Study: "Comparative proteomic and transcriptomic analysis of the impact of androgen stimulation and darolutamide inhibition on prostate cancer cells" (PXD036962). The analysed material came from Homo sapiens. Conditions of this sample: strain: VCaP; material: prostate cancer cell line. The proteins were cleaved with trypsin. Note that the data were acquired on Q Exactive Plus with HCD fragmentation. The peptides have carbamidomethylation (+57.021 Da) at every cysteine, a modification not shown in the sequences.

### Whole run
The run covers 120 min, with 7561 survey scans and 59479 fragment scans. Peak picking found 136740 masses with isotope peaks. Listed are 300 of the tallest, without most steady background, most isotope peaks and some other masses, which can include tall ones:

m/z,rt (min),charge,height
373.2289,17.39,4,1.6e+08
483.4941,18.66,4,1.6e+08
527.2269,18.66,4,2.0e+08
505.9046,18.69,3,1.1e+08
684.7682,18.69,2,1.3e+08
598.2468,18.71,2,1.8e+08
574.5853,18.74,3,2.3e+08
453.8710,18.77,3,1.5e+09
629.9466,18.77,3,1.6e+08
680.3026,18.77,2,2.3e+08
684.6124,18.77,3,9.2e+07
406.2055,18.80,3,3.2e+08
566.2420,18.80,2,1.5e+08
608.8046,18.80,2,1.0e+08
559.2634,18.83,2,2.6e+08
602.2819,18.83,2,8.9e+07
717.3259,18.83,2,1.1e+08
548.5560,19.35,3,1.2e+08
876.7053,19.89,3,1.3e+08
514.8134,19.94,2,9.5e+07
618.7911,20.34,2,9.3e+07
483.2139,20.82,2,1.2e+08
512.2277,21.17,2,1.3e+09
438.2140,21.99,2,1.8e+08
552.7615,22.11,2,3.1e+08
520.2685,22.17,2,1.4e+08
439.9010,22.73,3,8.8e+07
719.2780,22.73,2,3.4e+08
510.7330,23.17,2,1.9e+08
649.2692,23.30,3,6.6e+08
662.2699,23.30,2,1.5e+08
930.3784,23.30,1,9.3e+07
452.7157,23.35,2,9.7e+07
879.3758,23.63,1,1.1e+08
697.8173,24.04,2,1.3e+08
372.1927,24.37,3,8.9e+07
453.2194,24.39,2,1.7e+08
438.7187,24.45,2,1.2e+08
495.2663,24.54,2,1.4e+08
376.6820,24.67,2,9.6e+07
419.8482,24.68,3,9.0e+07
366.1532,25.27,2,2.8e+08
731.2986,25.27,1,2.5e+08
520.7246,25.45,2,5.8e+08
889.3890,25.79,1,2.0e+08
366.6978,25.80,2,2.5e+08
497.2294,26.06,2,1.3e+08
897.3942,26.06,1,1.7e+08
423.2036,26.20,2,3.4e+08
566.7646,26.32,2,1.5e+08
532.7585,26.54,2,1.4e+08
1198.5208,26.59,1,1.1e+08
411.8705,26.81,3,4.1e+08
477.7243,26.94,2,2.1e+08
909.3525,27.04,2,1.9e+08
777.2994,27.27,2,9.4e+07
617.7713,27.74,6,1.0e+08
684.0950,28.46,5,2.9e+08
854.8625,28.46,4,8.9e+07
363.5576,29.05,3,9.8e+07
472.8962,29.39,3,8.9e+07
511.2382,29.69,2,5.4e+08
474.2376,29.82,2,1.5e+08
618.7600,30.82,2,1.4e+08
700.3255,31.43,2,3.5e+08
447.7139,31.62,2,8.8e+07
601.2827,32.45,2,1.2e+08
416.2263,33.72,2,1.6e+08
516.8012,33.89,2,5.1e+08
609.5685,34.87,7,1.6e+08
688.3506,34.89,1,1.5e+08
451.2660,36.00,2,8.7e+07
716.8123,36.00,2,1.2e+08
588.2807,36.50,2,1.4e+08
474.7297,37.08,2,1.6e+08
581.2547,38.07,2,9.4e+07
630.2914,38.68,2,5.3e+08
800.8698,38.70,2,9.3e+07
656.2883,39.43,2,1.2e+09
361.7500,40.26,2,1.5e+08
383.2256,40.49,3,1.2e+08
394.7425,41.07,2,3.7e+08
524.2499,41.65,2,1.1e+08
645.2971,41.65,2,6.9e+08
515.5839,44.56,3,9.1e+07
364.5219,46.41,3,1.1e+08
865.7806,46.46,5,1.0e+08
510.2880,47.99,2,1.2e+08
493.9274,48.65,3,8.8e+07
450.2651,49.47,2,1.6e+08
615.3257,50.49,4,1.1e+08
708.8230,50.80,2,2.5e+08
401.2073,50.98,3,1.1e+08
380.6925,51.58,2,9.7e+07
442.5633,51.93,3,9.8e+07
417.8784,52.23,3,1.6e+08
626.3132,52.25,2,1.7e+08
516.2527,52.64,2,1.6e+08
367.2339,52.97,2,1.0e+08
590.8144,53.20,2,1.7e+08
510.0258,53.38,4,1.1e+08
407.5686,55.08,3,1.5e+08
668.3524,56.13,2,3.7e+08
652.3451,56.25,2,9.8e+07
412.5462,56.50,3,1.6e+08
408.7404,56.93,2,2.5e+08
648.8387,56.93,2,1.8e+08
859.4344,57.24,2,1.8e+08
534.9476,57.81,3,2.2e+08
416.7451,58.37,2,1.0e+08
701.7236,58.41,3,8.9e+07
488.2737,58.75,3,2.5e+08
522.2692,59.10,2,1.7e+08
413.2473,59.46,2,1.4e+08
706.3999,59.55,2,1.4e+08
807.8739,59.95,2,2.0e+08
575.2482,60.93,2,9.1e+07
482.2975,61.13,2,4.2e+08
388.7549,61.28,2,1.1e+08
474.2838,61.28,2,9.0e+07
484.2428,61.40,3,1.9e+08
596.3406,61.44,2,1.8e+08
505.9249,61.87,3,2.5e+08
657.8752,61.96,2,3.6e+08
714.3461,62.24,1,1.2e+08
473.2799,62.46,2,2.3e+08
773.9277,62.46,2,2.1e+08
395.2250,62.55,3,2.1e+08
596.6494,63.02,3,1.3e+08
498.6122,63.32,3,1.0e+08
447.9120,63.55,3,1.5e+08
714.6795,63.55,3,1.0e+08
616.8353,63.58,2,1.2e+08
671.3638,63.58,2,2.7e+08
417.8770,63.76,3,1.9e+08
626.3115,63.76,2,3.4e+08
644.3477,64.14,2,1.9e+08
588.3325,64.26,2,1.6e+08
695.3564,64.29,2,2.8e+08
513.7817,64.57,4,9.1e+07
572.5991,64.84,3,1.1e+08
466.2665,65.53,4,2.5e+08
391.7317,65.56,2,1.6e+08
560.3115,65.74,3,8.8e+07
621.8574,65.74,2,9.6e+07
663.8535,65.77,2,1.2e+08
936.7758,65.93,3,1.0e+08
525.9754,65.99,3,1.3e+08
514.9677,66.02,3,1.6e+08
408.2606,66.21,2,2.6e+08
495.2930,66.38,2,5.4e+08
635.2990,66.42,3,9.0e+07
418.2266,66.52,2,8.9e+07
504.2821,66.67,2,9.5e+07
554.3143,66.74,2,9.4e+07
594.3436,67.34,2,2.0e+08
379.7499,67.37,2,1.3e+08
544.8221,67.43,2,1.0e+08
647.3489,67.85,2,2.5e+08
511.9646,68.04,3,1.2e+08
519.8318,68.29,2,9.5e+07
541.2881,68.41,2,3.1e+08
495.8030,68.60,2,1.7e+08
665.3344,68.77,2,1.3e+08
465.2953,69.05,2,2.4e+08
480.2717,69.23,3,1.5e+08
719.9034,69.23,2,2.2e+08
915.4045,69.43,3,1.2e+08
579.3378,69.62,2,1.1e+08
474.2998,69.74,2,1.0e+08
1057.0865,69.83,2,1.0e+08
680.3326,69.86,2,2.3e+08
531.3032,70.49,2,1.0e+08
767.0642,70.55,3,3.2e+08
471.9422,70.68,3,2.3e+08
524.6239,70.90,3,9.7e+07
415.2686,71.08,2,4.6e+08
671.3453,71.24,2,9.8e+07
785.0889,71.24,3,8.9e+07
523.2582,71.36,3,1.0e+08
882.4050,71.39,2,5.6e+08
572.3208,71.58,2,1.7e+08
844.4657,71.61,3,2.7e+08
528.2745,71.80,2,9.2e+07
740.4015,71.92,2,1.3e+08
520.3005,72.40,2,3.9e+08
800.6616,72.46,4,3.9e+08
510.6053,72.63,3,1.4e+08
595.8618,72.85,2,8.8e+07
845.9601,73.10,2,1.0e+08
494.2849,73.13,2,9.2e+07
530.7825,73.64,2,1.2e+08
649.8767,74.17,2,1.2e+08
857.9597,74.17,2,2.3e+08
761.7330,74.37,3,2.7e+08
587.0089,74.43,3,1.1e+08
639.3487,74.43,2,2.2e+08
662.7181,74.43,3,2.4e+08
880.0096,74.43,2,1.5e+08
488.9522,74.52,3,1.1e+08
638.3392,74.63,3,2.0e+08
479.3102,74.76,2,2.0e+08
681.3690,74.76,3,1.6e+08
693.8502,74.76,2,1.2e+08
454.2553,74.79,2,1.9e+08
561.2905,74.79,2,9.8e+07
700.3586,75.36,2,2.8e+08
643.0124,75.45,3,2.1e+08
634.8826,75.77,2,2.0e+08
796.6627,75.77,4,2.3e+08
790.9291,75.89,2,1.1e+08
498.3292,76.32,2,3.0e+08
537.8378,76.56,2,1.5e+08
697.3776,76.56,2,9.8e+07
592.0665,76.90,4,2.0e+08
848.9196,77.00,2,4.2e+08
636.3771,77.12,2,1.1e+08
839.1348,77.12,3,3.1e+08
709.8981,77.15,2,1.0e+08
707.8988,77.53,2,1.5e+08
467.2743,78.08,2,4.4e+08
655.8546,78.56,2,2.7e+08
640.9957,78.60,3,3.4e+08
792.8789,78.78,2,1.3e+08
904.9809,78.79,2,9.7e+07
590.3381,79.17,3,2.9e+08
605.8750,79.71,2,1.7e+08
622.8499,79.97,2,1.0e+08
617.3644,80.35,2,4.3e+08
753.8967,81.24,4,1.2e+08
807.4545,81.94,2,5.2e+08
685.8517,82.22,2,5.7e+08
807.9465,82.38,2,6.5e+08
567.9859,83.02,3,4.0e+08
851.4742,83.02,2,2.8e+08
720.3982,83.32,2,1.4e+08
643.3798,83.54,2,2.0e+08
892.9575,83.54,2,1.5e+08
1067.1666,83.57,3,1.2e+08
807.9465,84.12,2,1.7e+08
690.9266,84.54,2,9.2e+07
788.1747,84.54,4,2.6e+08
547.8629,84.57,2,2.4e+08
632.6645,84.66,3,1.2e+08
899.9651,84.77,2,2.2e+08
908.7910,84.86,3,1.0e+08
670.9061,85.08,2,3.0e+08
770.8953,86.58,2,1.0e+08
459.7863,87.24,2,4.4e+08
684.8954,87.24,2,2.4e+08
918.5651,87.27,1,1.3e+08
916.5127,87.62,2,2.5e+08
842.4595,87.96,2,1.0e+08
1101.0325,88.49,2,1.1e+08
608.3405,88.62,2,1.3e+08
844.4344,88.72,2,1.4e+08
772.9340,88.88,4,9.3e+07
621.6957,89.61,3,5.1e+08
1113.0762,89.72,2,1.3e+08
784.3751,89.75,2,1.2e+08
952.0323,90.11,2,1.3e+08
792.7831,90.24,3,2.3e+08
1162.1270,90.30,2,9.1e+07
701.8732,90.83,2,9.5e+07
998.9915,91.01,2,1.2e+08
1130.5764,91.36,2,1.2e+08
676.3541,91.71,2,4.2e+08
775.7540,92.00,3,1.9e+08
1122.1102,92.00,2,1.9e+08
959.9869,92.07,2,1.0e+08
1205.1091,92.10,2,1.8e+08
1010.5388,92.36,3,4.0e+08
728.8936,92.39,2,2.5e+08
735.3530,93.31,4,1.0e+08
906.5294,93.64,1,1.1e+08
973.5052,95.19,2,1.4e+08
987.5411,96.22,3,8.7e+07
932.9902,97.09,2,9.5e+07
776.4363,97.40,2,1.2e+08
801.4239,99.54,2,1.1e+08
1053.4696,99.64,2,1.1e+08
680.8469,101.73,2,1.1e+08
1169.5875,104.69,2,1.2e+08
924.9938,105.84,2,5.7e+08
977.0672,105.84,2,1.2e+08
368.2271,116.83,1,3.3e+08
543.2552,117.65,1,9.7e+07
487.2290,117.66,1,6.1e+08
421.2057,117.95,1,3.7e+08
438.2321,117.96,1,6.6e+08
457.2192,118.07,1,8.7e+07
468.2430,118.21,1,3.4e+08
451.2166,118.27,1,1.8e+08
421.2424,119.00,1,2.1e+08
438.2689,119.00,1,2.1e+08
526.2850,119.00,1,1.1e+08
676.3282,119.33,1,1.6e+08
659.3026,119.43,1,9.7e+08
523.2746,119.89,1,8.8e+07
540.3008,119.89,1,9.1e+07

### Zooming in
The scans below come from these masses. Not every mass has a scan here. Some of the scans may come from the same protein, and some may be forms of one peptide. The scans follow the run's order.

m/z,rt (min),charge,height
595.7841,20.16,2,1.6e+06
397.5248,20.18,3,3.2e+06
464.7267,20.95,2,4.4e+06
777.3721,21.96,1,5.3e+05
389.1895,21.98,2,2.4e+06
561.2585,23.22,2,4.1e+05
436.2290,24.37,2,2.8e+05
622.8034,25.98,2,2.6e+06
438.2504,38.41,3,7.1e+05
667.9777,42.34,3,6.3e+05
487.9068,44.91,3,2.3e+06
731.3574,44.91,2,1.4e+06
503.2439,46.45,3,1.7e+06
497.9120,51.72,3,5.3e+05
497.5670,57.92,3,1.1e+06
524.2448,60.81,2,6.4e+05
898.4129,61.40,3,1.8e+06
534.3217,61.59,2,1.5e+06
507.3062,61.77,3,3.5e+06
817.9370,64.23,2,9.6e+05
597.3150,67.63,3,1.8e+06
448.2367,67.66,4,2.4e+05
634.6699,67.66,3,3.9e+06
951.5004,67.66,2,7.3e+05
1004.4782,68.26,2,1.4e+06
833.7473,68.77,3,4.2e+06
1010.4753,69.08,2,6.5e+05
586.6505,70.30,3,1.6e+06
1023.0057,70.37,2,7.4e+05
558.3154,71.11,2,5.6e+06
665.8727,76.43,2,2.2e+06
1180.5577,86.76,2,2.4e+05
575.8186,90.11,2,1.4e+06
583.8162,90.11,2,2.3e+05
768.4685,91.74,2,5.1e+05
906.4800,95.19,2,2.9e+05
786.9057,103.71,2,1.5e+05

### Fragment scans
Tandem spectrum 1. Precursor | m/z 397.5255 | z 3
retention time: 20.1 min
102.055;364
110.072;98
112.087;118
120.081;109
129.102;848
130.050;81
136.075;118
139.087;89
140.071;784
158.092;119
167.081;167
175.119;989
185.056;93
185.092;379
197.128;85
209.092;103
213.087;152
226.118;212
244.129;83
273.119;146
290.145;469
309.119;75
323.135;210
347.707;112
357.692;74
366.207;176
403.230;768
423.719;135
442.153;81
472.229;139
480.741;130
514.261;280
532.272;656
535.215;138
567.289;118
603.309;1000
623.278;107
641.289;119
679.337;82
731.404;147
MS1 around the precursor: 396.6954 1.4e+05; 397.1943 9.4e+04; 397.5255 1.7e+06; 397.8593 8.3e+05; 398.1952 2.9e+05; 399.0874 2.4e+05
Top candidate: ETNDKAELDR (confidence 99%)
Protein: Protein Red (IK, Q13123)
Ion assignments: {"175.119": "y1", "290.145": "y2", "403.230": "y3", "532.272": "y4", "603.309": "y5", "731.404": "y6", "366.207": "y6^2+", "423.719": "y7^2+", "480.741": "y8^2+", "158.092": "y1-17", "273.119": "y2-17", "514.261": "y4-18", "357.692": "y6-17^2+", "472.229": "y8-17^2+", "213.087": "b2-18", "442.153": "b4-18", "641.289": "b6-18", "102.055": "a1", "244.129": "DK internal", "112.087": "R-17 immonium"}

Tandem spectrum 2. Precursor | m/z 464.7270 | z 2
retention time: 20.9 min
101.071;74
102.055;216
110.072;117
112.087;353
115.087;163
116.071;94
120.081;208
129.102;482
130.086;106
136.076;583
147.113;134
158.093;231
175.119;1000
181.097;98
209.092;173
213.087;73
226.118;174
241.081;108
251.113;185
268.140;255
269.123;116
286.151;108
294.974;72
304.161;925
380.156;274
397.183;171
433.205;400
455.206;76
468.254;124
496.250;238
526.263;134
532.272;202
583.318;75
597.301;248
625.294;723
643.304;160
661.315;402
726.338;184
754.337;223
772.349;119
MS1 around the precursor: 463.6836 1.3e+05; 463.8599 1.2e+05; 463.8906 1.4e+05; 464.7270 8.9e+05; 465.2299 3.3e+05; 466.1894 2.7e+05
Top candidate: [Gln->pyro-Glu]-QRDIEER (confidence 45%); alternatively [Gln->pyro-Glu]-QRDLEER (confidence 45%)
These differ only by I and L, which have the same mass.
Protein: Maestro heat-like repeat-containing protein family member 2A (MROH2A, A6NES4) (or a close relative)
Ion assignments, taking the likeliest candidate: {"175.119": "y1", "304.161": "y2", "433.205": "y3", "661.315": "y5", "268.140": "b2", "496.250": "b4", "625.294": "b5", "754.337": "b6", "158.093": "y1-17", "286.151": "y2-18", "643.304": "y5-18", "251.113": "b2-17", "468.254": "a4", "597.301": "a5", "726.338": "a6", "101.071": "Q immonium", "102.055": "E immonium", "112.087": "R-17 immonium"}

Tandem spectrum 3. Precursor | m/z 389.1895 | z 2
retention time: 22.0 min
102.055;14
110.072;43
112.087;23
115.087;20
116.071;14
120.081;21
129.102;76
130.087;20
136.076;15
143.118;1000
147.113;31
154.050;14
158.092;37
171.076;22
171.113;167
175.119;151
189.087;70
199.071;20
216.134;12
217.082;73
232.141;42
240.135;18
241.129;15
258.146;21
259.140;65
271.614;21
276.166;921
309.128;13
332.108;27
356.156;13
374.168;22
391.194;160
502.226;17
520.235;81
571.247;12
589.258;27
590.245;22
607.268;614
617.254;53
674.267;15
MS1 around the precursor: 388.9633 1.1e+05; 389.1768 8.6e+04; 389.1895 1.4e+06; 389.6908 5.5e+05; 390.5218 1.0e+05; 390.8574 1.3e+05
Top candidate: GLSEDTR (confidence 99%)
Protein: PHD finger protein 6 (PHF6, Q8IWS0)
Ion assignments: {"175.119": "y1", "276.166": "y2", "391.194": "y3", "520.235": "y4", "607.268": "y5", "171.113": "b2", "258.146": "b3", "158.092": "y1-17", "259.140": "y2-17", "374.168": "y3-17", "502.226": "y4-18", "589.258": "y5-18", "590.245": "y5-17", "240.135": "b3-18", "143.118": "a2", "189.087": "SE-28 internal", "199.071": "SE-18 internal", "217.082": "SE internal", "332.108": "SED internal", "102.055": "E immonium", "112.087": "R-17 immonium"}

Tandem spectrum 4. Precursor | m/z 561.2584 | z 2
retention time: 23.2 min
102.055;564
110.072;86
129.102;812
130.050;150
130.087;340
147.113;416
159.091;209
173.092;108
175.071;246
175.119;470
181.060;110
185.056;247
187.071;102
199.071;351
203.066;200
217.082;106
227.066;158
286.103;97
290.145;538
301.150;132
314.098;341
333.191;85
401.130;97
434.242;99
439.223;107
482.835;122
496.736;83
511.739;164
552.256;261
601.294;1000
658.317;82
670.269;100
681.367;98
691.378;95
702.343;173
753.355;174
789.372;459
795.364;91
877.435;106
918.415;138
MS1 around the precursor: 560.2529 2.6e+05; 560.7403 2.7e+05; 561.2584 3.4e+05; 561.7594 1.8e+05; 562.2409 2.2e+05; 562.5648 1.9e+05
Top candidate: EDGEKETWK (confidence 99%)
Protein: Zinc finger and BTB domain-containing protein 40 (ZBTB40, Q9NUA8)
Ion assignments: {"147.113": "y1", "333.191": "y2", "434.242": "y3", "691.378": "y5", "877.435": "y7", "439.223": "y7^2+", "496.736": "y8^2+", "129.102": "y1-18", "130.087": "y1-17", "227.066": "b2-18", "670.269": "b6-18", "102.055": "a1", "217.082": "a2", "552.256": "parent-18^2+", "159.091": "W immonium"}
Likely also present: DSESTPVDDR (2+), giving y1 175.119, b2 203.066, y2 290.145, y5 601.294, y6 702.343, y7 789.372, y8 918.415

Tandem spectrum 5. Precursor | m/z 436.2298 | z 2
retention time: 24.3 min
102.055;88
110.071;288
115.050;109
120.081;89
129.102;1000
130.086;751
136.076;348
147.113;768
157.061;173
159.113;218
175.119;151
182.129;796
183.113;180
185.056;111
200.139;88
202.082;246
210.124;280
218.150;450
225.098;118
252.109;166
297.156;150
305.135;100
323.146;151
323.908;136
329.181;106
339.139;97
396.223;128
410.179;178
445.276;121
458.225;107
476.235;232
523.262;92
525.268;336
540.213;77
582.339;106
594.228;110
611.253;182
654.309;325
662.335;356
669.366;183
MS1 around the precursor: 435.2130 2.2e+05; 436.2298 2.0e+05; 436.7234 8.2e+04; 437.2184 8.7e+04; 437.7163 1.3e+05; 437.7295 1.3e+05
Top candidate: not identified

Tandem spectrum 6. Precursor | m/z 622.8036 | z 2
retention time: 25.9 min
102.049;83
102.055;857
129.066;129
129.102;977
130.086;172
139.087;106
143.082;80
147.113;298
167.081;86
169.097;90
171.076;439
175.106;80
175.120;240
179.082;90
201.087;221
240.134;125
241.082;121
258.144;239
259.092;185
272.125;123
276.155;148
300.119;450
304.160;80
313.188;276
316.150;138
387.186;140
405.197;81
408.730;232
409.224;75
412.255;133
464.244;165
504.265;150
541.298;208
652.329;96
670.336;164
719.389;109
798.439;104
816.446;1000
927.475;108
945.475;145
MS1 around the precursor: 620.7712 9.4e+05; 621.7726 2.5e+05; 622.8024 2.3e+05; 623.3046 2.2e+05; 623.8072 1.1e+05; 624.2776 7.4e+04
Top candidate: [Formyl]-AAEEPSKVEEK (confidence 90%)
Protein: Myristoylated alanine-rich C-kinase substrate (MARCKS, P29966)
Ion assignments: {"147.113": "y1", "276.155": "y2", "405.197": "y3", "504.265": "y4", "719.389": "y6", "816.446": "y7", "408.730": "y7^2+", "171.076": "b2", "300.119": "b3", "129.102": "y1-18", "130.086": "y1-17", "258.144": "y2-18", "387.186": "y3-18", "798.439": "y7-18", "927.475": "y8-18", "464.244": "y8-18^2+", "143.082": "a2", "272.125": "a3", "201.087": "AE internal", "241.082": "EE-18 internal", "259.092": "EE internal", "313.188": "PSK internal", "412.255": "PSKV internal", "541.298": "PSKVE internal", "670.336": "PSKVEE internal", "102.055": "E immonium"}

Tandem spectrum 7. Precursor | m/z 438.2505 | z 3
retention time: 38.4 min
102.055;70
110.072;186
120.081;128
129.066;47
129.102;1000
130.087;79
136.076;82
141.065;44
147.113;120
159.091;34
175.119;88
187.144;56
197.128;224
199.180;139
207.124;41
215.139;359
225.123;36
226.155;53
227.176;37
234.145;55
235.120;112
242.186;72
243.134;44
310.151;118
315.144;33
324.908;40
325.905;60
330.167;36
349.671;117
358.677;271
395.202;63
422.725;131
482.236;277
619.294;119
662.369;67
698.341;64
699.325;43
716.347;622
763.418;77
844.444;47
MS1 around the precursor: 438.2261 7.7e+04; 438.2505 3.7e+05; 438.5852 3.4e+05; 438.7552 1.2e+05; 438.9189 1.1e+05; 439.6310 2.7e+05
Top candidate: ELLLKPHSYGR (confidence 99%)
Protein: SAM pointed domain-containing Ets transcription factor (SPDEF, O95238)
Ion assignments: {"175.119": "y1", "395.202": "y3", "482.236": "y4", "619.294": "y5", "310.151": "y5^2+", "716.347": "y6", "358.677": "y6^2+", "844.444": "y7", "422.725": "y7^2+", "243.134": "b2", "698.341": "y6-18", "699.325": "y6-17", "349.671": "y6-18^2+", "225.123": "b2-18", "102.055": "a1", "215.139": "a2", "199.180": "LL-28 internal", "207.124": "PH-28 internal", "226.155": "KP internal", "227.176": "LL internal", "235.120": "PH internal", "242.186": "LK internal", "110.072": "H immonium", "136.076": "Y immonium"}

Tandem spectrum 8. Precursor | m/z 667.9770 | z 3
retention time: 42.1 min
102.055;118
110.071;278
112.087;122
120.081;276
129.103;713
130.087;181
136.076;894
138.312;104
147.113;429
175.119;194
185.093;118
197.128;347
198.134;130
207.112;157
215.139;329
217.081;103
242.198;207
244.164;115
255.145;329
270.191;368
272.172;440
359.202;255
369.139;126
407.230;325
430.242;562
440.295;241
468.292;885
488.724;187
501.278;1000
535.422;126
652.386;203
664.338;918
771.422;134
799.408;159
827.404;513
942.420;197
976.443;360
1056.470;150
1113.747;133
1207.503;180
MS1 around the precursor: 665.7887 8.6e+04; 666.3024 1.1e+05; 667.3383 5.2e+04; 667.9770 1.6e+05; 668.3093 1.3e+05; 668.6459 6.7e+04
Top candidate: RLPTPSM[Oxidation]M[Oxidation]NDYYAASPR (confidence 99%)
Protein: Zinc finger protein 638 (ZNF638, Q14966)
Ion assignments: {"175.119": "y1", "272.172": "y2", "359.202": "y3", "430.242": "y4", "501.278": "y5", "664.338": "y6", "827.404": "y7", "942.420": "y8", "1056.470": "y9", "270.191": "b2", "468.292": "b4", "652.386": "b6", "799.408": "b7", "255.145": "y2-17", "207.112": "y4-17^2+", "242.198": "a2", "440.295": "a4", "771.422": "a7", "185.093": "PS internal", "112.087": "R-17 immonium", "136.076": "Y immonium"}

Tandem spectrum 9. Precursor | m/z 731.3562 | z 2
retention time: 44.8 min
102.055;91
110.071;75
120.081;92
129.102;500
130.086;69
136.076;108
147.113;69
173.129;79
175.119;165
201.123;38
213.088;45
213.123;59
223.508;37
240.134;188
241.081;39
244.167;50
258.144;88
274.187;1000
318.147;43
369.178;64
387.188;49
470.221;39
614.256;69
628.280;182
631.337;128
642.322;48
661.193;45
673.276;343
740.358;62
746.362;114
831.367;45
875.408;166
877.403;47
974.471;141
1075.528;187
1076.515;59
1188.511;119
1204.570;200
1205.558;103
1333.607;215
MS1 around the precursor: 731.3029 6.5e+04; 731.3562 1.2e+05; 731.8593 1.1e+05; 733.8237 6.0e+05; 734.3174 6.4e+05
Top candidate: KEETVEDEIDVR (confidence 99%)
Protein: MORC family CW-type zinc finger protein 3 (MORC3, Q14149)
Ion assignments: {"175.119": "y1", "274.187": "y2", "631.337": "y5", "746.362": "y6", "875.408": "y7", "974.471": "y8", "1075.528": "y9", "1204.570": "y10", "1333.607": "y11", "258.144": "b2", "387.188": "b3", "831.367": "b7", "1188.511": "b10", "240.134": "b2-18", "369.178": "b3-18", "470.221": "b4-18", "173.129": "TV-28 internal", "201.123": "TV internal", "102.055": "E immonium"}

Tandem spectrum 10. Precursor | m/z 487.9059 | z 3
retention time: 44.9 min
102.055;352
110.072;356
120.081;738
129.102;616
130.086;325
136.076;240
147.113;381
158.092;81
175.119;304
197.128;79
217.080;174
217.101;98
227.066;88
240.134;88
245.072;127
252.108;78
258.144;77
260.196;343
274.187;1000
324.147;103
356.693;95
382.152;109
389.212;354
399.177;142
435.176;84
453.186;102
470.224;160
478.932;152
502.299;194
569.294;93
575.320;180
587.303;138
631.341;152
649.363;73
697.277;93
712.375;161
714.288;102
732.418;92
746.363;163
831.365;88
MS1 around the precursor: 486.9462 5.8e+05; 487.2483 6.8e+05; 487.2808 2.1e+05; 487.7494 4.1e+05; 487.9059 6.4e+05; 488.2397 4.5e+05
Same neutral mass as scan 9, at another charge and at about the same time. Recurring here: scan 9's b2, b7, y1, y2, y5 and y6.
Top candidate: KEETVEDEIDVR (confidence 99%)
Protein: MORC family CW-type zinc finger protein 3 (MORC3, Q14149)
Ion assignments: {"175.119": "y1", "274.187": "y2", "389.212": "y3", "502.299": "y4", "631.341": "y5", "746.363": "y6", "258.144": "b2", "587.303": "b5", "831.365": "b7", "158.092": "y1-17", "240.134": "b2-18", "470.224": "b4-18", "569.294": "b5-18", "102.055": "E immonium"}

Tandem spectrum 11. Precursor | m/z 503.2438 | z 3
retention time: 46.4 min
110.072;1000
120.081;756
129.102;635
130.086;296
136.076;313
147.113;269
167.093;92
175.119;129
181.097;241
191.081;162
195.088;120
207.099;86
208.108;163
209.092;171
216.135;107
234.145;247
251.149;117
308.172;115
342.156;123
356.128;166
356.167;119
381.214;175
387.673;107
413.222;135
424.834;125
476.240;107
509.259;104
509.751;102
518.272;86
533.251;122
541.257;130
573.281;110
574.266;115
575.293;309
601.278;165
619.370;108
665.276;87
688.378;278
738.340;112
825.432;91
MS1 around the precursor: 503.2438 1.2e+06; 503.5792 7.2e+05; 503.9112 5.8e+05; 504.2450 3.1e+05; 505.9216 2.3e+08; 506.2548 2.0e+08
Top candidate: QPM[Oxidation]FYHLGHFSK (confidence 99%)
Protein: Lysosomal acid glucosylceramidase (GBA1, P04062)
Ion assignments: {"147.113": "y1", "234.145": "y2", "381.214": "y3", "518.272": "y4", "575.293": "y5", "688.378": "y6", "825.432": "y7", "413.222": "y7^2+", "129.102": "y1-18", "130.086": "y1-17", "216.135": "y2-18", "208.108": "b2-18", "209.092": "b2-17", "356.128": "b3-17", "665.276": "b5-18", "167.093": "GH-28 internal", "195.088": "GH internal", "251.149": "HL internal", "308.172": "HLG internal", "342.156": "GHF internal", "110.072": "H immonium", "120.081": "F immonium", "136.076": "Y immonium"}

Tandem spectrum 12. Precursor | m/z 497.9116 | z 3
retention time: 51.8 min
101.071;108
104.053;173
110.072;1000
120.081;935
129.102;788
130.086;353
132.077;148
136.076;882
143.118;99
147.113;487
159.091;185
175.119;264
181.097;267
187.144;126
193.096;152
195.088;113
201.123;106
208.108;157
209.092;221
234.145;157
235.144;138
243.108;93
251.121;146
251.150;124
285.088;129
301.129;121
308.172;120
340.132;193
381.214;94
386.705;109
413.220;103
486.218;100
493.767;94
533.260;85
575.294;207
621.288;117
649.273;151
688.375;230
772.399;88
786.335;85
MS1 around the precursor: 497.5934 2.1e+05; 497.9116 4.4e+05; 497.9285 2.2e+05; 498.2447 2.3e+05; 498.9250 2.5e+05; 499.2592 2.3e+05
Compared with scan 11, this peptide measures about 16.00 Da lighter. Shared peaks include that scan's y1, y2, y3, y5, y6 and y7^2+.
Top candidate: QPMFYHLGHFSK (confidence 99%)
Protein: Lysosomal acid glucosylceramidase (GBA1, P04062)
Ion assignments: {"147.113": "y1", "234.145": "y2", "381.214": "y3", "575.294": "y5", "688.375": "y6", "413.220": "y7^2+", "129.102": "y1-18", "130.086": "y1-17", "208.108": "b2-18", "209.092": "b2-17", "340.132": "b3-17", "486.218": "b4-18", "649.273": "b5-18", "786.335": "b6-18", "621.288": "b10-17^2+", "101.071": "a1", "195.088": "GH internal", "251.150": "HL internal", "301.129": "YH internal", "308.172": "HLG internal", "104.053": "M immonium", "110.072": "H immonium", "120.081": "F immonium", "136.076": "Y immonium"}

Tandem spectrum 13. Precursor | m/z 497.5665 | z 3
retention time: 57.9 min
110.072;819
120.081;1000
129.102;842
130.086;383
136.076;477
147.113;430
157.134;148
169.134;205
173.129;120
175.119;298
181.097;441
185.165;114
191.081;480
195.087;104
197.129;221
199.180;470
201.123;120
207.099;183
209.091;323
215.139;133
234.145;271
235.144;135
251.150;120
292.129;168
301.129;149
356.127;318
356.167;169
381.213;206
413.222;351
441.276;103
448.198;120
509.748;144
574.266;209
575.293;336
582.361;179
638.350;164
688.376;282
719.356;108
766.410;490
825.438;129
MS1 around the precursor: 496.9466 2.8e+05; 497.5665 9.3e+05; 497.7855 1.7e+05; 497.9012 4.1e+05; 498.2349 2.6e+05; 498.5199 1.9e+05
Compared with scan 11, the neutral mass is about 17.03 Da lighter. Recurring here: scan 11's y1, y2, y3, y5, y6, y7 and y7^2+.
Top candidate: [Gln->pyro-Glu]-QPM[Oxidation]FYHLGHFSK (confidence 99%)
Protein: Lysosomal acid glucosylceramidase (GBA1, P04062)
Ion assignments: {"147.113": "y1", "234.145": "y2", "381.213": "y3", "575.293": "y5", "688.376": "y6", "825.438": "y7", "413.222": "y7^2+", "209.091": "b2", "356.127": "b3", "129.102": "y1-18", "130.086": "y1-17", "191.081": "b2-18", "292.129": "b3-64", "181.097": "a2", "195.087": "GH internal", "251.150": "HL internal", "301.129": "YH internal", "448.198": "FYH internal", "110.072": "H immonium", "120.081": "F immonium", "136.076": "Y immonium"}

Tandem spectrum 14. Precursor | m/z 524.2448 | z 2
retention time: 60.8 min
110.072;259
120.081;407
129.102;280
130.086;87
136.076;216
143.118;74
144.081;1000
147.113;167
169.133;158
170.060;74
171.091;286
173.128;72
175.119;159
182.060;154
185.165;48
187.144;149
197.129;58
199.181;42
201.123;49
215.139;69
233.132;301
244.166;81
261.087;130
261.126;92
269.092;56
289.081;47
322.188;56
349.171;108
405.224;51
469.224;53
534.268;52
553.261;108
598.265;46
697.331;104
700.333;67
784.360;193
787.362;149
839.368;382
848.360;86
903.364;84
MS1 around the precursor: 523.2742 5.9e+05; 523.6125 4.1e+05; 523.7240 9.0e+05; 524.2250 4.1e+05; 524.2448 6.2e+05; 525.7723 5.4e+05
Top candidate: M[Oxidation]LSFGFSDK (confidence 99%)
Protein: MORC family CW-type zinc finger protein 3 (MORC3, Q14149)
Ion assignments: {"147.113": "y1", "349.171": "y3", "553.261": "y5", "700.333": "y6", "787.362": "y7", "261.126": "b2", "129.102": "y1-18", "130.086": "y1-17", "197.129": "b2-64", "233.132": "a2", "120.081": "F immonium"}

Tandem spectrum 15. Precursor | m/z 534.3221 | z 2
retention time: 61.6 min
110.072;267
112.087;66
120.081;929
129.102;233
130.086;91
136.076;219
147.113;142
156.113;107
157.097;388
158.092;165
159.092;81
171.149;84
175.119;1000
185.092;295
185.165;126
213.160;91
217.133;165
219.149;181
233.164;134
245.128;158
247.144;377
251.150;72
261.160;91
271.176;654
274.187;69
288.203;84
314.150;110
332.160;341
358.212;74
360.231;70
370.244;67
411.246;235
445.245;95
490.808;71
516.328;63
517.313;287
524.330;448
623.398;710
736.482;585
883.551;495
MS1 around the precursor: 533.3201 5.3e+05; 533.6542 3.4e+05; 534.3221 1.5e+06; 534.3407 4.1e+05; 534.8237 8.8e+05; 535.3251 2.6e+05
Top candidate: SPFLVLHVR (confidence 99%)
Protein: Probable E3 ubiquitin-protein ligase HERC3 (HERC3, Q15034)
Ion assignments: {"175.119": "y1", "274.187": "y2", "411.246": "y3", "524.330": "y4", "623.398": "y5", "736.482": "y6", "883.551": "y7", "490.808": "y8^2+", "185.092": "b2", "332.160": "b3", "445.245": "b4", "158.092": "y1-17", "360.231": "y6-17^2+", "314.150": "b3-18", "157.097": "a2", "185.165": "LV-28 internal", "213.160": "LV internal", "217.133": "PF-28 internal", "233.164": "FL-28 internal", "245.128": "PF internal", "251.150": "LH internal", "261.160": "FL internal", "358.212": "PFL internal", "110.072": "H immonium", "112.087": "R-17 immonium", "120.081": "F immonium"}

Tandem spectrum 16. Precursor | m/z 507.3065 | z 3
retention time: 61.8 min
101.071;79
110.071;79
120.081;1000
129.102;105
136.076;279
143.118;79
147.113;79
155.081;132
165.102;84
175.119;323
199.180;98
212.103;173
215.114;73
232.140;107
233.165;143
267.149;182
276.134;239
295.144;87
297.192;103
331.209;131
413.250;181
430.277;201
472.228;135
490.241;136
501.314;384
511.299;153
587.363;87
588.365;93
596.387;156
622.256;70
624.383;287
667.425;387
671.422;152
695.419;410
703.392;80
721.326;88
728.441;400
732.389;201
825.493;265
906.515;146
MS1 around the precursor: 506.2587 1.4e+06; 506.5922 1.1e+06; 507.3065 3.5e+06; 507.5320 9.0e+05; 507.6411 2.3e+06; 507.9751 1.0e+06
Top candidate: RPSLGLAPGGLAVVGR (confidence 99%)
Protein: Isoform 3 of Protein Wiz (WIZ, O95785-3) (or a close relative)
Ion assignments: {"175.119": "y1", "232.140": "y2", "331.209": "y3", "430.277": "y4", "501.314": "y5", "671.422": "y7", "728.441": "y8", "825.493": "y9", "413.250": "y9^2+", "511.299": "b5", "624.383": "b6", "695.419": "b7", "906.515": "b10", "215.114": "y2-17", "596.387": "a6", "667.425": "a7", "155.081": "PG internal", "212.103": "PGG internal"}

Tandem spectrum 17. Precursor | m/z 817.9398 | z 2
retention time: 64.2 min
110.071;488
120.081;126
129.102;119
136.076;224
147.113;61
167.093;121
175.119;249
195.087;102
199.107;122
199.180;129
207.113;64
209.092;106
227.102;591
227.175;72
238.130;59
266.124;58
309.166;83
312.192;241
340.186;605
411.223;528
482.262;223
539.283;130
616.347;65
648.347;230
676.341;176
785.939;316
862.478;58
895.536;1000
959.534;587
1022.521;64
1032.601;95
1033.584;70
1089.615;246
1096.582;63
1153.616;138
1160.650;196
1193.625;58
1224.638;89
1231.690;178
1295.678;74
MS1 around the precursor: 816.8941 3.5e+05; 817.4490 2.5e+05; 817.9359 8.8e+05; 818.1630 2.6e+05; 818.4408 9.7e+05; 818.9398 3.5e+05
Top candidate: [Formyl]-TPIAAGHPSM[Oxidation]NLLLR (confidence 90%)
Protein: Isocitrate dehydrogenase [NAD] subunit alpha, mitochondrial (IDH3A, P50213)
Ion assignments: {"175.119": "y1", "862.478": "y7", "959.534": "y8", "1096.582": "y9", "1153.616": "y10", "1295.678": "y12", "648.347": "y12^2+", "227.102": "b2", "340.186": "b3", "411.223": "b4", "482.262": "b5", "539.283": "b6", "676.341": "b7", "895.536": "y8-64", "1032.601": "y9-64", "1089.615": "y10-64", "1160.650": "y11-64", "1231.690": "y12-64", "616.347": "y12-64^2+", "209.092": "b2-18", "199.107": "a2", "312.192": "a3", "785.939": "parent-64^2+", "167.093": "GH-28 internal", "195.087": "GH internal", "199.180": "LL-28 internal", "227.175": "LL internal", "266.124": "AGH internal", "110.071": "H immonium"}

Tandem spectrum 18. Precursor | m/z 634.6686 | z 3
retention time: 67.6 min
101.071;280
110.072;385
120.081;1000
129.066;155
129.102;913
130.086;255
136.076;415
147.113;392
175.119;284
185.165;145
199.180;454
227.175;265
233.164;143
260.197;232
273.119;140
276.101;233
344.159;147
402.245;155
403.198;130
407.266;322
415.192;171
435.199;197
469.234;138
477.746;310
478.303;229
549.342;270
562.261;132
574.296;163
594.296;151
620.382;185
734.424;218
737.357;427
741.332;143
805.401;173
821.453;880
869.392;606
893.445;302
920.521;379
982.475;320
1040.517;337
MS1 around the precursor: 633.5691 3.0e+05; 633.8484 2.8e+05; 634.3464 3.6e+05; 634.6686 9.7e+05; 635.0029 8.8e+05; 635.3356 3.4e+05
Top candidate: GAM[Oxidation]ITHQNIVSNAAAFLK (confidence 99%)
Protein: Long-chain-fatty-acid--CoA ligase 5 (ACSL5, Q9ULC5)
Ion assignments: {"147.113": "y1", "260.197": "y2", "407.266": "y3", "478.303": "y4", "549.342": "y5", "620.382": "y6", "734.424": "y7", "821.453": "y8", "920.521": "y9", "129.066": "b2", "276.101": "b3", "869.392": "b8", "435.199": "b8^2+", "982.475": "b9", "129.102": "y1-18", "130.086": "y1-17", "805.401": "b8-64", "101.071": "a2", "273.119": "SNA internal", "344.159": "SNAA internal", "110.072": "H immonium", "120.081": "F immonium"}

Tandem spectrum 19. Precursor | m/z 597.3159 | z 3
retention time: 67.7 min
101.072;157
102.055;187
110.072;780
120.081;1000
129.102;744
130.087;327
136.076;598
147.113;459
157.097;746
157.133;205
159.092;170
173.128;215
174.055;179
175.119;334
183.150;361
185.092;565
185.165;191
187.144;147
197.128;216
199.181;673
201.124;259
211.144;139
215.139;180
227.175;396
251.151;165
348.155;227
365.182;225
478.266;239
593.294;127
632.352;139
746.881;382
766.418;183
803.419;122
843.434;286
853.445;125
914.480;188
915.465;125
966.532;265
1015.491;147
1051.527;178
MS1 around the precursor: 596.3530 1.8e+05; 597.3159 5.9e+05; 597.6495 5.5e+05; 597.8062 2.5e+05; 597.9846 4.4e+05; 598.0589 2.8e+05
Top candidate: SPLGGDVLHAHLDIW[Dioxidation]K (confidence 90%)
Protein: SAM pointed domain-containing Ets transcription factor (SPDEF, O95238)
Ion assignments: {"147.113": "y1", "365.182": "y2", "478.266": "y3", "593.294": "y4", "843.434": "y6", "914.480": "y7", "1051.527": "y8", "632.352": "y10^2+", "746.881": "y13^2+", "803.419": "y14^2+", "185.092": "b2", "129.102": "y1-18", "130.087": "y1-17", "348.155": "y2-17", "157.097": "a2", "183.150": "PL-28 internal", "211.144": "PL internal", "251.151": "LH internal", "110.072": "H immonium", "159.092": "W immonium"}

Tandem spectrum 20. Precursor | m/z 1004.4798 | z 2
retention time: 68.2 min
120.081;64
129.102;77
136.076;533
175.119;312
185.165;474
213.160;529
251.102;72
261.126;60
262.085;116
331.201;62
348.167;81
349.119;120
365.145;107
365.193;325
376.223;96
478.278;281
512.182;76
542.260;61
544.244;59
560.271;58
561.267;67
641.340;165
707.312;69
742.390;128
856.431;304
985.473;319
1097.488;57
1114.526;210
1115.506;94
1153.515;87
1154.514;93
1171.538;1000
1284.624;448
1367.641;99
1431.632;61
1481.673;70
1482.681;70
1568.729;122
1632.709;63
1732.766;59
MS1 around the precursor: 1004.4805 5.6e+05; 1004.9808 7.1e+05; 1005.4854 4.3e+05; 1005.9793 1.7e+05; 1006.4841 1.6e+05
Top candidate: VLYSNM[Oxidation]LGEENTYLW[Trp->Kynurenin]R (confidence 90%)
Protein: Solute carrier family 25 member 3 (SLC25A3, Q00325)
Ion assignments: {"175.119": "y1", "365.193": "y2", "478.278": "y3", "641.340": "y4", "742.390": "y5", "856.431": "y6", "985.473": "y7", "1114.526": "y8", "1171.538": "y9", "1284.624": "y10", "213.160": "b2", "376.223": "b3", "348.167": "y2-17", "1097.488": "y8-17", "1154.514": "y9-17", "1568.729": "y13-64", "560.271": "b5-17", "707.312": "b6-17", "185.165": "a2", "251.102": "YS internal", "261.126": "M[Oxidation]L internal", "262.085": "NM[Oxidation] internal", "349.119": "SNM[Oxidation] internal", "365.145": "YSN internal", "512.182": "YSNM[Oxidation] internal", "136.076": "Y immonium"}

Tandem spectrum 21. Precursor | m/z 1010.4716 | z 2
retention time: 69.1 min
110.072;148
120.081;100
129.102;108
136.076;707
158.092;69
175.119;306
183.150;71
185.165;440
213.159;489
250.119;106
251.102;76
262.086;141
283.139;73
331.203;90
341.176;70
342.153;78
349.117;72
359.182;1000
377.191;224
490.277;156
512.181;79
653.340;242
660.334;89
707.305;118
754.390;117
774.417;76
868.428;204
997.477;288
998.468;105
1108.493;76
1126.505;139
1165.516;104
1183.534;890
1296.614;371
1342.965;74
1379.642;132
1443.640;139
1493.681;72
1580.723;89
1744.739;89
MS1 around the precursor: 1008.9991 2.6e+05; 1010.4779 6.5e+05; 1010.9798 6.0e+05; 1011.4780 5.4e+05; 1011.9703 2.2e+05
Compared with scan 20, the neutral mass is about 11.98 Da heavier. Shared peaks include that scan's b2 and y1. Moved by the same mass: that scan's y5 to 754.390, y6 to 868.428, y7 to 997.477, y8 to 1126.505, y9 to 1183.534.
Top candidate: VLYSNM[Oxidation]LGEENTYLW[Oxidation]R (confidence 90%)
Protein: Solute carrier family 25 member 3 (SLC25A3, Q00325)
Ion assignments: {"175.119": "y1", "377.191": "y2", "490.277": "y3", "653.340": "y4", "754.390": "y5", "868.428": "y6", "997.477": "y7", "1126.505": "y8", "1183.534": "y9", "1296.614": "y10", "1443.640": "y11", "213.159": "b2", "158.092": "y1-17", "359.182": "y2-18", "1108.493": "y8-18", "1165.516": "y9-18", "1580.723": "y13-64", "660.334": "b6-64", "707.305": "b6-17", "185.165": "a2", "251.102": "YS internal", "262.086": "NM[Oxidation] internal", "349.117": "SNM[Oxidation] internal", "512.181": "YSNM[Oxidation] internal", "136.076": "Y immonium"}

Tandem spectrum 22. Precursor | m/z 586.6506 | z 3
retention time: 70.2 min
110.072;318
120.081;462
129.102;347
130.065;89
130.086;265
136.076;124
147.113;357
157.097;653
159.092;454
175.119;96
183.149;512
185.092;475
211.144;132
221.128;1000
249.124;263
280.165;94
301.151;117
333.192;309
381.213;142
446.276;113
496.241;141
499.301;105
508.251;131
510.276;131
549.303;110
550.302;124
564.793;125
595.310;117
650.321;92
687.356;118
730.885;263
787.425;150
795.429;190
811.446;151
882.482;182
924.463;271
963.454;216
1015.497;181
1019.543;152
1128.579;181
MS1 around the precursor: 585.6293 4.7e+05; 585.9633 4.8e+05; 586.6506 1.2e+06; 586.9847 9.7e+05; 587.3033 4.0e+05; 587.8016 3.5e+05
Relative to scan 19, this peptide measures about 32.00 Da lighter. Recurring here: that scan's b2 and y1. Moved by the same mass: scan 19's y2 to 333.192, y3 to 446.276, y6 to 811.446, y7 to 882.482, y8 to 1019.543.
Top candidate: SPLGGDVLHAHLDIWK (confidence 99%)
Protein: SAM pointed domain-containing Ets transcription factor (SPDEF, O95238)
Ion assignments: {"147.113": "y1", "333.192": "y2", "446.276": "y3", "811.446": "y6", "882.482": "y7", "1019.543": "y8", "510.276": "y8^2+", "730.885": "y13^2+", "787.425": "y14^2+", "185.092": "b2", "129.102": "y1-18", "130.086": "y1-17", "280.165": "b3-18", "157.097": "a2", "183.149": "PL-28 internal", "211.144": "PL internal", "110.072": "H immonium", "159.092": "W immonium"}
Likely also present: TFESLVDFSK (2+), giving b2 249.124, y3 381.213, y4 496.241, y5 595.310, y7 795.429, y8 924.463

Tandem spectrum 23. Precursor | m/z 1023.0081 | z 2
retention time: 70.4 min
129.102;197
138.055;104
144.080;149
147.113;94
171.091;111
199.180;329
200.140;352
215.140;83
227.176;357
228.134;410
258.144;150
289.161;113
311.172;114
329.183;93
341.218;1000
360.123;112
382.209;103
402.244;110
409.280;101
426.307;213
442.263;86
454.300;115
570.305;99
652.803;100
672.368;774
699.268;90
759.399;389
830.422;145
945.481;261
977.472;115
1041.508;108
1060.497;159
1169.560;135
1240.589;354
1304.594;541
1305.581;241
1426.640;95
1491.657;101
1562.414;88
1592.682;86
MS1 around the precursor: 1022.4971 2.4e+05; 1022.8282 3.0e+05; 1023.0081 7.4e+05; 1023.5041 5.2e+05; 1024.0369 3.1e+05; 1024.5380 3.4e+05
Top candidate: LLNITADPM[Oxidation]DWSPSNVQK (confidence 99%)
Protein: SAM pointed domain-containing Ets transcription factor (SPDEF, O95238)
Ion assignments: {"147.113": "y1", "672.368": "y6", "759.399": "y7", "945.481": "y8", "1060.497": "y9", "1304.594": "y11", "652.803": "y11^2+", "227.176": "b2", "341.218": "b3", "454.300": "b4", "129.102": "y1-18", "258.144": "y2-17", "1240.589": "y11-64", "199.180": "a2", "426.307": "a4", "200.140": "LN-28 internal", "215.140": "IT internal", "228.134": "LN internal", "311.172": "NIT-18 internal", "329.183": "NIT internal", "360.123": "DPM[Oxidation] internal", "442.263": "LNIT internal"}

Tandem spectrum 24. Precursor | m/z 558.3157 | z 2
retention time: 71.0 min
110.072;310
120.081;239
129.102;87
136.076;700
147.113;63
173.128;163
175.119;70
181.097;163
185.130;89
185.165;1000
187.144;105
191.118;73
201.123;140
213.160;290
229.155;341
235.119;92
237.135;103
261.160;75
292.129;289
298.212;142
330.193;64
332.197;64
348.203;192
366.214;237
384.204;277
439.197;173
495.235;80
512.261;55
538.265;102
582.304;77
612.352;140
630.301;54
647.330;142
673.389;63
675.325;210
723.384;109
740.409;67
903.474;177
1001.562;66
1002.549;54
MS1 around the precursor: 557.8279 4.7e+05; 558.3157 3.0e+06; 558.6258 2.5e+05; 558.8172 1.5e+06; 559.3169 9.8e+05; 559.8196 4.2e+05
Top candidate: LVYQFVHPI (confidence 99%)
Protein: SAM pointed domain-containing Ets transcription factor (SPDEF, O95238)
Ion assignments: {"229.155": "y2", "366.214": "y3", "612.352": "y5", "740.409": "y6", "903.474": "y7", "1002.549": "y8", "213.160": "b2", "348.203": "y3-18", "723.384": "y6-17", "185.165": "a2", "235.119": "HP internal", "237.135": "VH internal", "292.129": "YQ internal", "384.204": "FVH internal", "439.197": "YQF internal", "512.261": "QFVH internal", "538.265": "VYQF internal", "110.072": "H immonium", "120.081": "F immonium", "136.076": "Y immonium"}

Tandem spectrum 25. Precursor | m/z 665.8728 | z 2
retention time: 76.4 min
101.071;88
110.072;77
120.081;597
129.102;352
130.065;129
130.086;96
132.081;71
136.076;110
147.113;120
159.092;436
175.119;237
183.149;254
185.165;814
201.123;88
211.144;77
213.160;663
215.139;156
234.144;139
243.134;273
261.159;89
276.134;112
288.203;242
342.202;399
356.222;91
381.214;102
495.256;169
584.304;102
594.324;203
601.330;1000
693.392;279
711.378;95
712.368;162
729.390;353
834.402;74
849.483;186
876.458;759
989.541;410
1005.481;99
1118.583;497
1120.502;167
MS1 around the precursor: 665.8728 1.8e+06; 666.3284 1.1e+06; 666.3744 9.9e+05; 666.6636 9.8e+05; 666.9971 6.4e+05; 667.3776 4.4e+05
Top candidate: VLELFQPSELR (confidence 99%)
Protein: Probable E3 ubiquitin-protein ligase HERC3 (HERC3, Q15034)
Ion assignments: {"175.119": "y1", "288.203": "y2", "601.330": "y5", "729.390": "y6", "876.458": "y7", "989.541": "y8", "1118.583": "y9", "213.160": "b2", "342.202": "b3", "584.304": "y5-17", "711.378": "y6-18", "712.368": "y6-17", "185.165": "a2", "215.139": "LE-28 internal", "243.134": "LE internal", "261.159": "LF internal", "276.134": "FQ internal", "101.071": "Q immonium", "120.081": "F immonium"}

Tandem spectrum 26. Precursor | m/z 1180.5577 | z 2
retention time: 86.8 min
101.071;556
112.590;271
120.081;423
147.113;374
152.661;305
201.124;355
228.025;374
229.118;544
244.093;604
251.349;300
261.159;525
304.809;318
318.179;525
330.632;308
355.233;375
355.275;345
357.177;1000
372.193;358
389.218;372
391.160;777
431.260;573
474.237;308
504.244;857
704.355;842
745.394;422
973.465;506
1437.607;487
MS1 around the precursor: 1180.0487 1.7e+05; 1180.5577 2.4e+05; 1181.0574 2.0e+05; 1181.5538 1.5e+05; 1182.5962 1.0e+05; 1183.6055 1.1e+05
Top candidate: IDQFLQLADYDWM[Oxidation]TGDLGNK selected as M+1 (confidence 90%)
Protein: Exocyst complex component 6B (EXOC6B, Q9Y2D4)
Ion assignments: {"147.113": "y1", "261.159": "y2", "318.179": "y3", "431.260": "y4", "704.355": "y7", "229.118": "b2", "357.177": "b3", "504.244": "b4", "745.394": "b6", "201.124": "a2", "244.093": "DQ internal", "355.233": "LQL internal", "389.218": "QFL internal", "391.160": "DQF internal", "101.071": "Q immonium", "120.081": "F immonium"}

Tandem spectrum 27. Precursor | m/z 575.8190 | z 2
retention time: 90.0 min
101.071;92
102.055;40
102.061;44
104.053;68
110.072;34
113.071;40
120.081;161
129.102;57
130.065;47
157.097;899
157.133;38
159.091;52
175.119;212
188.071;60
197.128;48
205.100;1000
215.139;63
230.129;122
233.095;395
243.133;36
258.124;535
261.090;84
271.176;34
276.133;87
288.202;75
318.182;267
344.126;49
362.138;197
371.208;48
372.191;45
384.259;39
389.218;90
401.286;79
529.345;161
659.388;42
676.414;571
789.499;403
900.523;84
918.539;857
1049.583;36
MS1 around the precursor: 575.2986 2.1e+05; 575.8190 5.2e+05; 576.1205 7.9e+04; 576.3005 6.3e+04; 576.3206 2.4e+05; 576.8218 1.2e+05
Top candidate: TMEIFQLLR (confidence 99%)
Protein: Mediator of RNA polymerase II transcription subunit 30 (MED30, Q96HR3)
Ion assignments: {"175.119": "y1", "288.202": "y2", "401.286": "y3", "529.345": "y4", "676.414": "y5", "789.499": "y6", "918.539": "y7", "1049.583": "y8", "233.095": "b2", "362.138": "b3", "271.176": "y2-17", "384.259": "y3-17", "659.388": "y5-17", "900.523": "y7-18", "344.126": "b3-18", "205.100": "a2", "215.139": "EI-28 internal", "243.133": "EI internal", "261.090": "ME internal", "276.133": "FQ internal", "389.218": "IFQ internal", "101.071": "Q immonium", "102.055": "E immonium", "104.053": "M immonium", "120.081": "F immonium"}

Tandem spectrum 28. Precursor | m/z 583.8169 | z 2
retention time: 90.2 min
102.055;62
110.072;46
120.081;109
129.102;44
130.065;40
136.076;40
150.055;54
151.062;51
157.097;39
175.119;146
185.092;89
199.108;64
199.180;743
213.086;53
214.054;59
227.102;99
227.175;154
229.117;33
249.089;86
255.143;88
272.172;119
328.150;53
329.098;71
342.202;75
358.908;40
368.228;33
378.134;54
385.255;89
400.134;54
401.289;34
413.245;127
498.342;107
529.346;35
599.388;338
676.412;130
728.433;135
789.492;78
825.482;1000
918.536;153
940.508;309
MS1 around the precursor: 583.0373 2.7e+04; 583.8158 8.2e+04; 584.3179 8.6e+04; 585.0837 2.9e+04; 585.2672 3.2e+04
Relative to scan 27, the neutral mass is about 16.00 Da heavier. The peaks in common include that scan's y1, y3, y4, y5, y6 and y7. Moved by the same mass: scan 27's b2 to 249.089, b3 to 378.134.
Top candidate: TM[Oxidation]EIFQLLR (confidence 99%)
Protein: Mediator of RNA polymerase II transcription subunit 30 (MED30, Q96HR3)
Ion assignments: {"175.119": "y1", "401.289": "y3", "529.346": "y4", "676.412": "y5", "789.492": "y6", "918.536": "y7", "249.089": "b2", "378.134": "b3", "185.092": "b2-64", "102.055": "E immonium", "120.081": "F immonium"}

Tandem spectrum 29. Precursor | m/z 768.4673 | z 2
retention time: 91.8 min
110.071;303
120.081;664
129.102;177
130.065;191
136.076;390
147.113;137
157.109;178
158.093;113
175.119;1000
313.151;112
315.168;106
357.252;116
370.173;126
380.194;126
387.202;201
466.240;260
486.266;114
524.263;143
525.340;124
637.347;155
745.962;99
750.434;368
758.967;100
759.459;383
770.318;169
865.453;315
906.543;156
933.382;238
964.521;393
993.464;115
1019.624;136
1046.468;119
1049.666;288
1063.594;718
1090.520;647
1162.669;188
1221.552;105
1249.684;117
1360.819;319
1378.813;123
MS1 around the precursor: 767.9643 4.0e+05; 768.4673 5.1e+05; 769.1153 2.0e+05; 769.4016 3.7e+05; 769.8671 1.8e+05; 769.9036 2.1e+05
Top candidate: RTEVPPLLLILDR selected as M+1 (confidence 99%)
Protein: Vacuolar protein sorting-associated protein 45 (VPS45, Q9NRW7)
Ion assignments: {"175.119": "y1", "1049.666": "y9", "525.340": "y9^2+", "387.202": "b3", "486.266": "b4", "906.543": "b8", "1019.624": "b9", "1360.819": "b12", "157.109": "y1-18", "158.093": "y1-17", "370.173": "b3-17", "758.967": "parent-18^2+", "759.459": "parent-17^2+"}

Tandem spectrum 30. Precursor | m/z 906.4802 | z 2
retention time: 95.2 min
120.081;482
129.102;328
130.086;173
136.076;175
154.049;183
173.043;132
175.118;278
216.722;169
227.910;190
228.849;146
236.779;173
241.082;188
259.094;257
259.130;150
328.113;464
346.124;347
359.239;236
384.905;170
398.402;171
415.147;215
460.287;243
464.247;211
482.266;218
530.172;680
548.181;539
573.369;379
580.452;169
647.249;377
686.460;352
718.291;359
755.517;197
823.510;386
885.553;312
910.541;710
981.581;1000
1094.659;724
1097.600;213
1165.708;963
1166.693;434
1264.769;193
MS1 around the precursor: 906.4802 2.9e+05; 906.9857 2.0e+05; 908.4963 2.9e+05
Top candidate: [Formyl]-ETSSDVALASHILTALR (confidence 90%)
Protein: DNA fragmentation factor subunit alpha (DFFA, O00273)
Ion assignments: {"175.118": "y1", "359.239": "y3", "460.287": "y4", "573.369": "y5", "686.460": "y6", "823.510": "y7", "910.541": "y8", "981.581": "y9", "1094.659": "y10", "1165.708": "y11", "1264.769": "y12", "259.094": "b2", "346.124": "b3", "548.181": "b5", "647.249": "b6", "718.291": "b7", "241.082": "b2-18", "328.113": "b3-18", "415.147": "b4-18", "530.172": "b5-18"}

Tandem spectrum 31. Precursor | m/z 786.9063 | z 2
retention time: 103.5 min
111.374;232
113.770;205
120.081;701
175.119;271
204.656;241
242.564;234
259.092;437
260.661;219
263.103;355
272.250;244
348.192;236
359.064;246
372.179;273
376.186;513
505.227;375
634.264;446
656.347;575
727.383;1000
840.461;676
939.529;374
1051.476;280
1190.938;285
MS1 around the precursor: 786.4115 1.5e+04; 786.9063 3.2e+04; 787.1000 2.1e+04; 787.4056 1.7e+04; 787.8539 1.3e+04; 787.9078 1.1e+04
Top candidate: [Formyl]-SFLEEVLASGLHSR (confidence 90%)
Protein: Vacuolar protein sorting-associated protein 45 (VPS45, Q9NRW7)
Ion assignments: {"175.119": "y1", "656.347": "y6", "727.383": "y7", "840.461": "y8", "939.529": "y9", "263.103": "b2", "376.186": "b3", "505.227": "b4", "634.264": "b5", "348.192": "a3", "259.092": "EE internal", "372.179": "LEE internal", "120.081": "F immonium"}

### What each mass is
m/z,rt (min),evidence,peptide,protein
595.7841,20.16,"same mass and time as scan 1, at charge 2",ETNDKAELDR,IK
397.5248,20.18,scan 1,ETNDKAELDR,IK
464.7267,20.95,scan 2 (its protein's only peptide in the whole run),[Gln->pyro-Glu]-QRDIEER (I or L uncertain),MROH2A (or a close relative) (rests on one peptide)
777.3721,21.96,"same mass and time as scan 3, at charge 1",GLSEDTR,PHF6
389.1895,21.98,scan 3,GLSEDTR,PHF6
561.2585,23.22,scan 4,EDGEKETWK,ZBTB40
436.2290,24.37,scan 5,not assigned,-
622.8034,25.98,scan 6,[Formyl]-AAEEPSKVEEK,MARCKS
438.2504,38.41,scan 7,ELLLKPHSYGR,SPDEF
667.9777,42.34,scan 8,RLPTPSM[Oxidation]M[Oxidation]NDYYAASPR,ZNF638
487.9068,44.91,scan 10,KEETVEDEIDVR,MORC3
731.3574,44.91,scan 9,KEETVEDEIDVR,MORC3
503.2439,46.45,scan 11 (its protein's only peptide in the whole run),QPM[Oxidation]FYHLGHFSK,GBA1 (rests on one peptide)
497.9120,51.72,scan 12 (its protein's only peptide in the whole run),QPMFYHLGHFSK,GBA1 (rests on one peptide)
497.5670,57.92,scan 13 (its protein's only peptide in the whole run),[Gln->pyro-Glu]-QPM[Oxidation]FYHLGHFSK,GBA1 (rests on one peptide)
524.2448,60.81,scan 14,M[Oxidation]LSFGFSDK,MORC3
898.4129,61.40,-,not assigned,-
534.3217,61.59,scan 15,SPFLVLHVR,HERC3
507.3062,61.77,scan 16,RPSLGLAPGGLAVVGR,WIZ (or a close relative)
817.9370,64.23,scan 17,[Formyl]-TPIAAGHPSM[Oxidation]NLLLR,IDH3A
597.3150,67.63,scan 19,SPLGGDVLHAHLDIW[Dioxidation]K,SPDEF
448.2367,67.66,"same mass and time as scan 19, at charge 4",SPLGGDVLHAHLDIW[Dioxidation]K,SPDEF
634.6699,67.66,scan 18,GAM[Oxidation]ITHQNIVSNAAAFLK,ACSL5
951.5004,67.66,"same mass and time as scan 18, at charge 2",GAM[Oxidation]ITHQNIVSNAAAFLK,ACSL5
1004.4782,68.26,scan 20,VLYSNM[Oxidation]LGEENTYLW[Trp->Kynurenin]R,SLC25A3
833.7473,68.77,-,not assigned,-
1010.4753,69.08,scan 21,VLYSNM[Oxidation]LGEENTYLW[Oxidation]R,SLC25A3
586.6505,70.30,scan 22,SPLGGDVLHAHLDIWK,SPDEF
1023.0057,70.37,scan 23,LLNITADPM[Oxidation]DWSPSNVQK,SPDEF
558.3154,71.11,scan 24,LVYQFVHPI,SPDEF
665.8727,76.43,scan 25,VLELFQPSELR,HERC3
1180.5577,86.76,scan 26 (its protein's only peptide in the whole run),IDQFLQLADYDWM[Oxidation]TGDLGNK selected as M+1,EXOC6B (rests on one peptide)
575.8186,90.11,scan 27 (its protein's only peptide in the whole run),TMEIFQLLR,MED30 (rests on one peptide)
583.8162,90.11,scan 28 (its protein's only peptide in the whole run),TM[Oxidation]EIFQLLR,MED30 (rests on one peptide)
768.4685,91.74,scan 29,RTEVPPLLLILDR selected as M+1,VPS45
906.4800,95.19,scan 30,[Formyl]-ETSSDVALASHILTALR,DFFA
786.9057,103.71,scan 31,[Formyl]-SFLEEVLASGLHSR,VPS45

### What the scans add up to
- Scans 7, 19, 22, 23 and 24: 4 peptides of SAM pointed domain-containing Ets transcription factor (SPDEF, O95238). These scans cover residues 140-157, 195-210, 257-267 and 327-335 of its 335 residues.
- Scans 9, 10 and 14: 2 peptides of MORC family CW-type zinc finger protein 3 (MORC3, Q14149). These scans cover residues 80-88 and 651-662 of its 939 residues.
- Scans 15 and 25: 2 peptides of Probable E3 ubiquitin-protein ligase HERC3 (HERC3, Q15034). These scans cover residues 699-707 and 921-931 of its 1050 residues.
- Scans 29 and 31: 2 peptides of Vacuolar protein sorting-associated protein 45 (VPS45, Q9NRW7). These scans cover residues 206-218 and 542-555 of its 570 residues.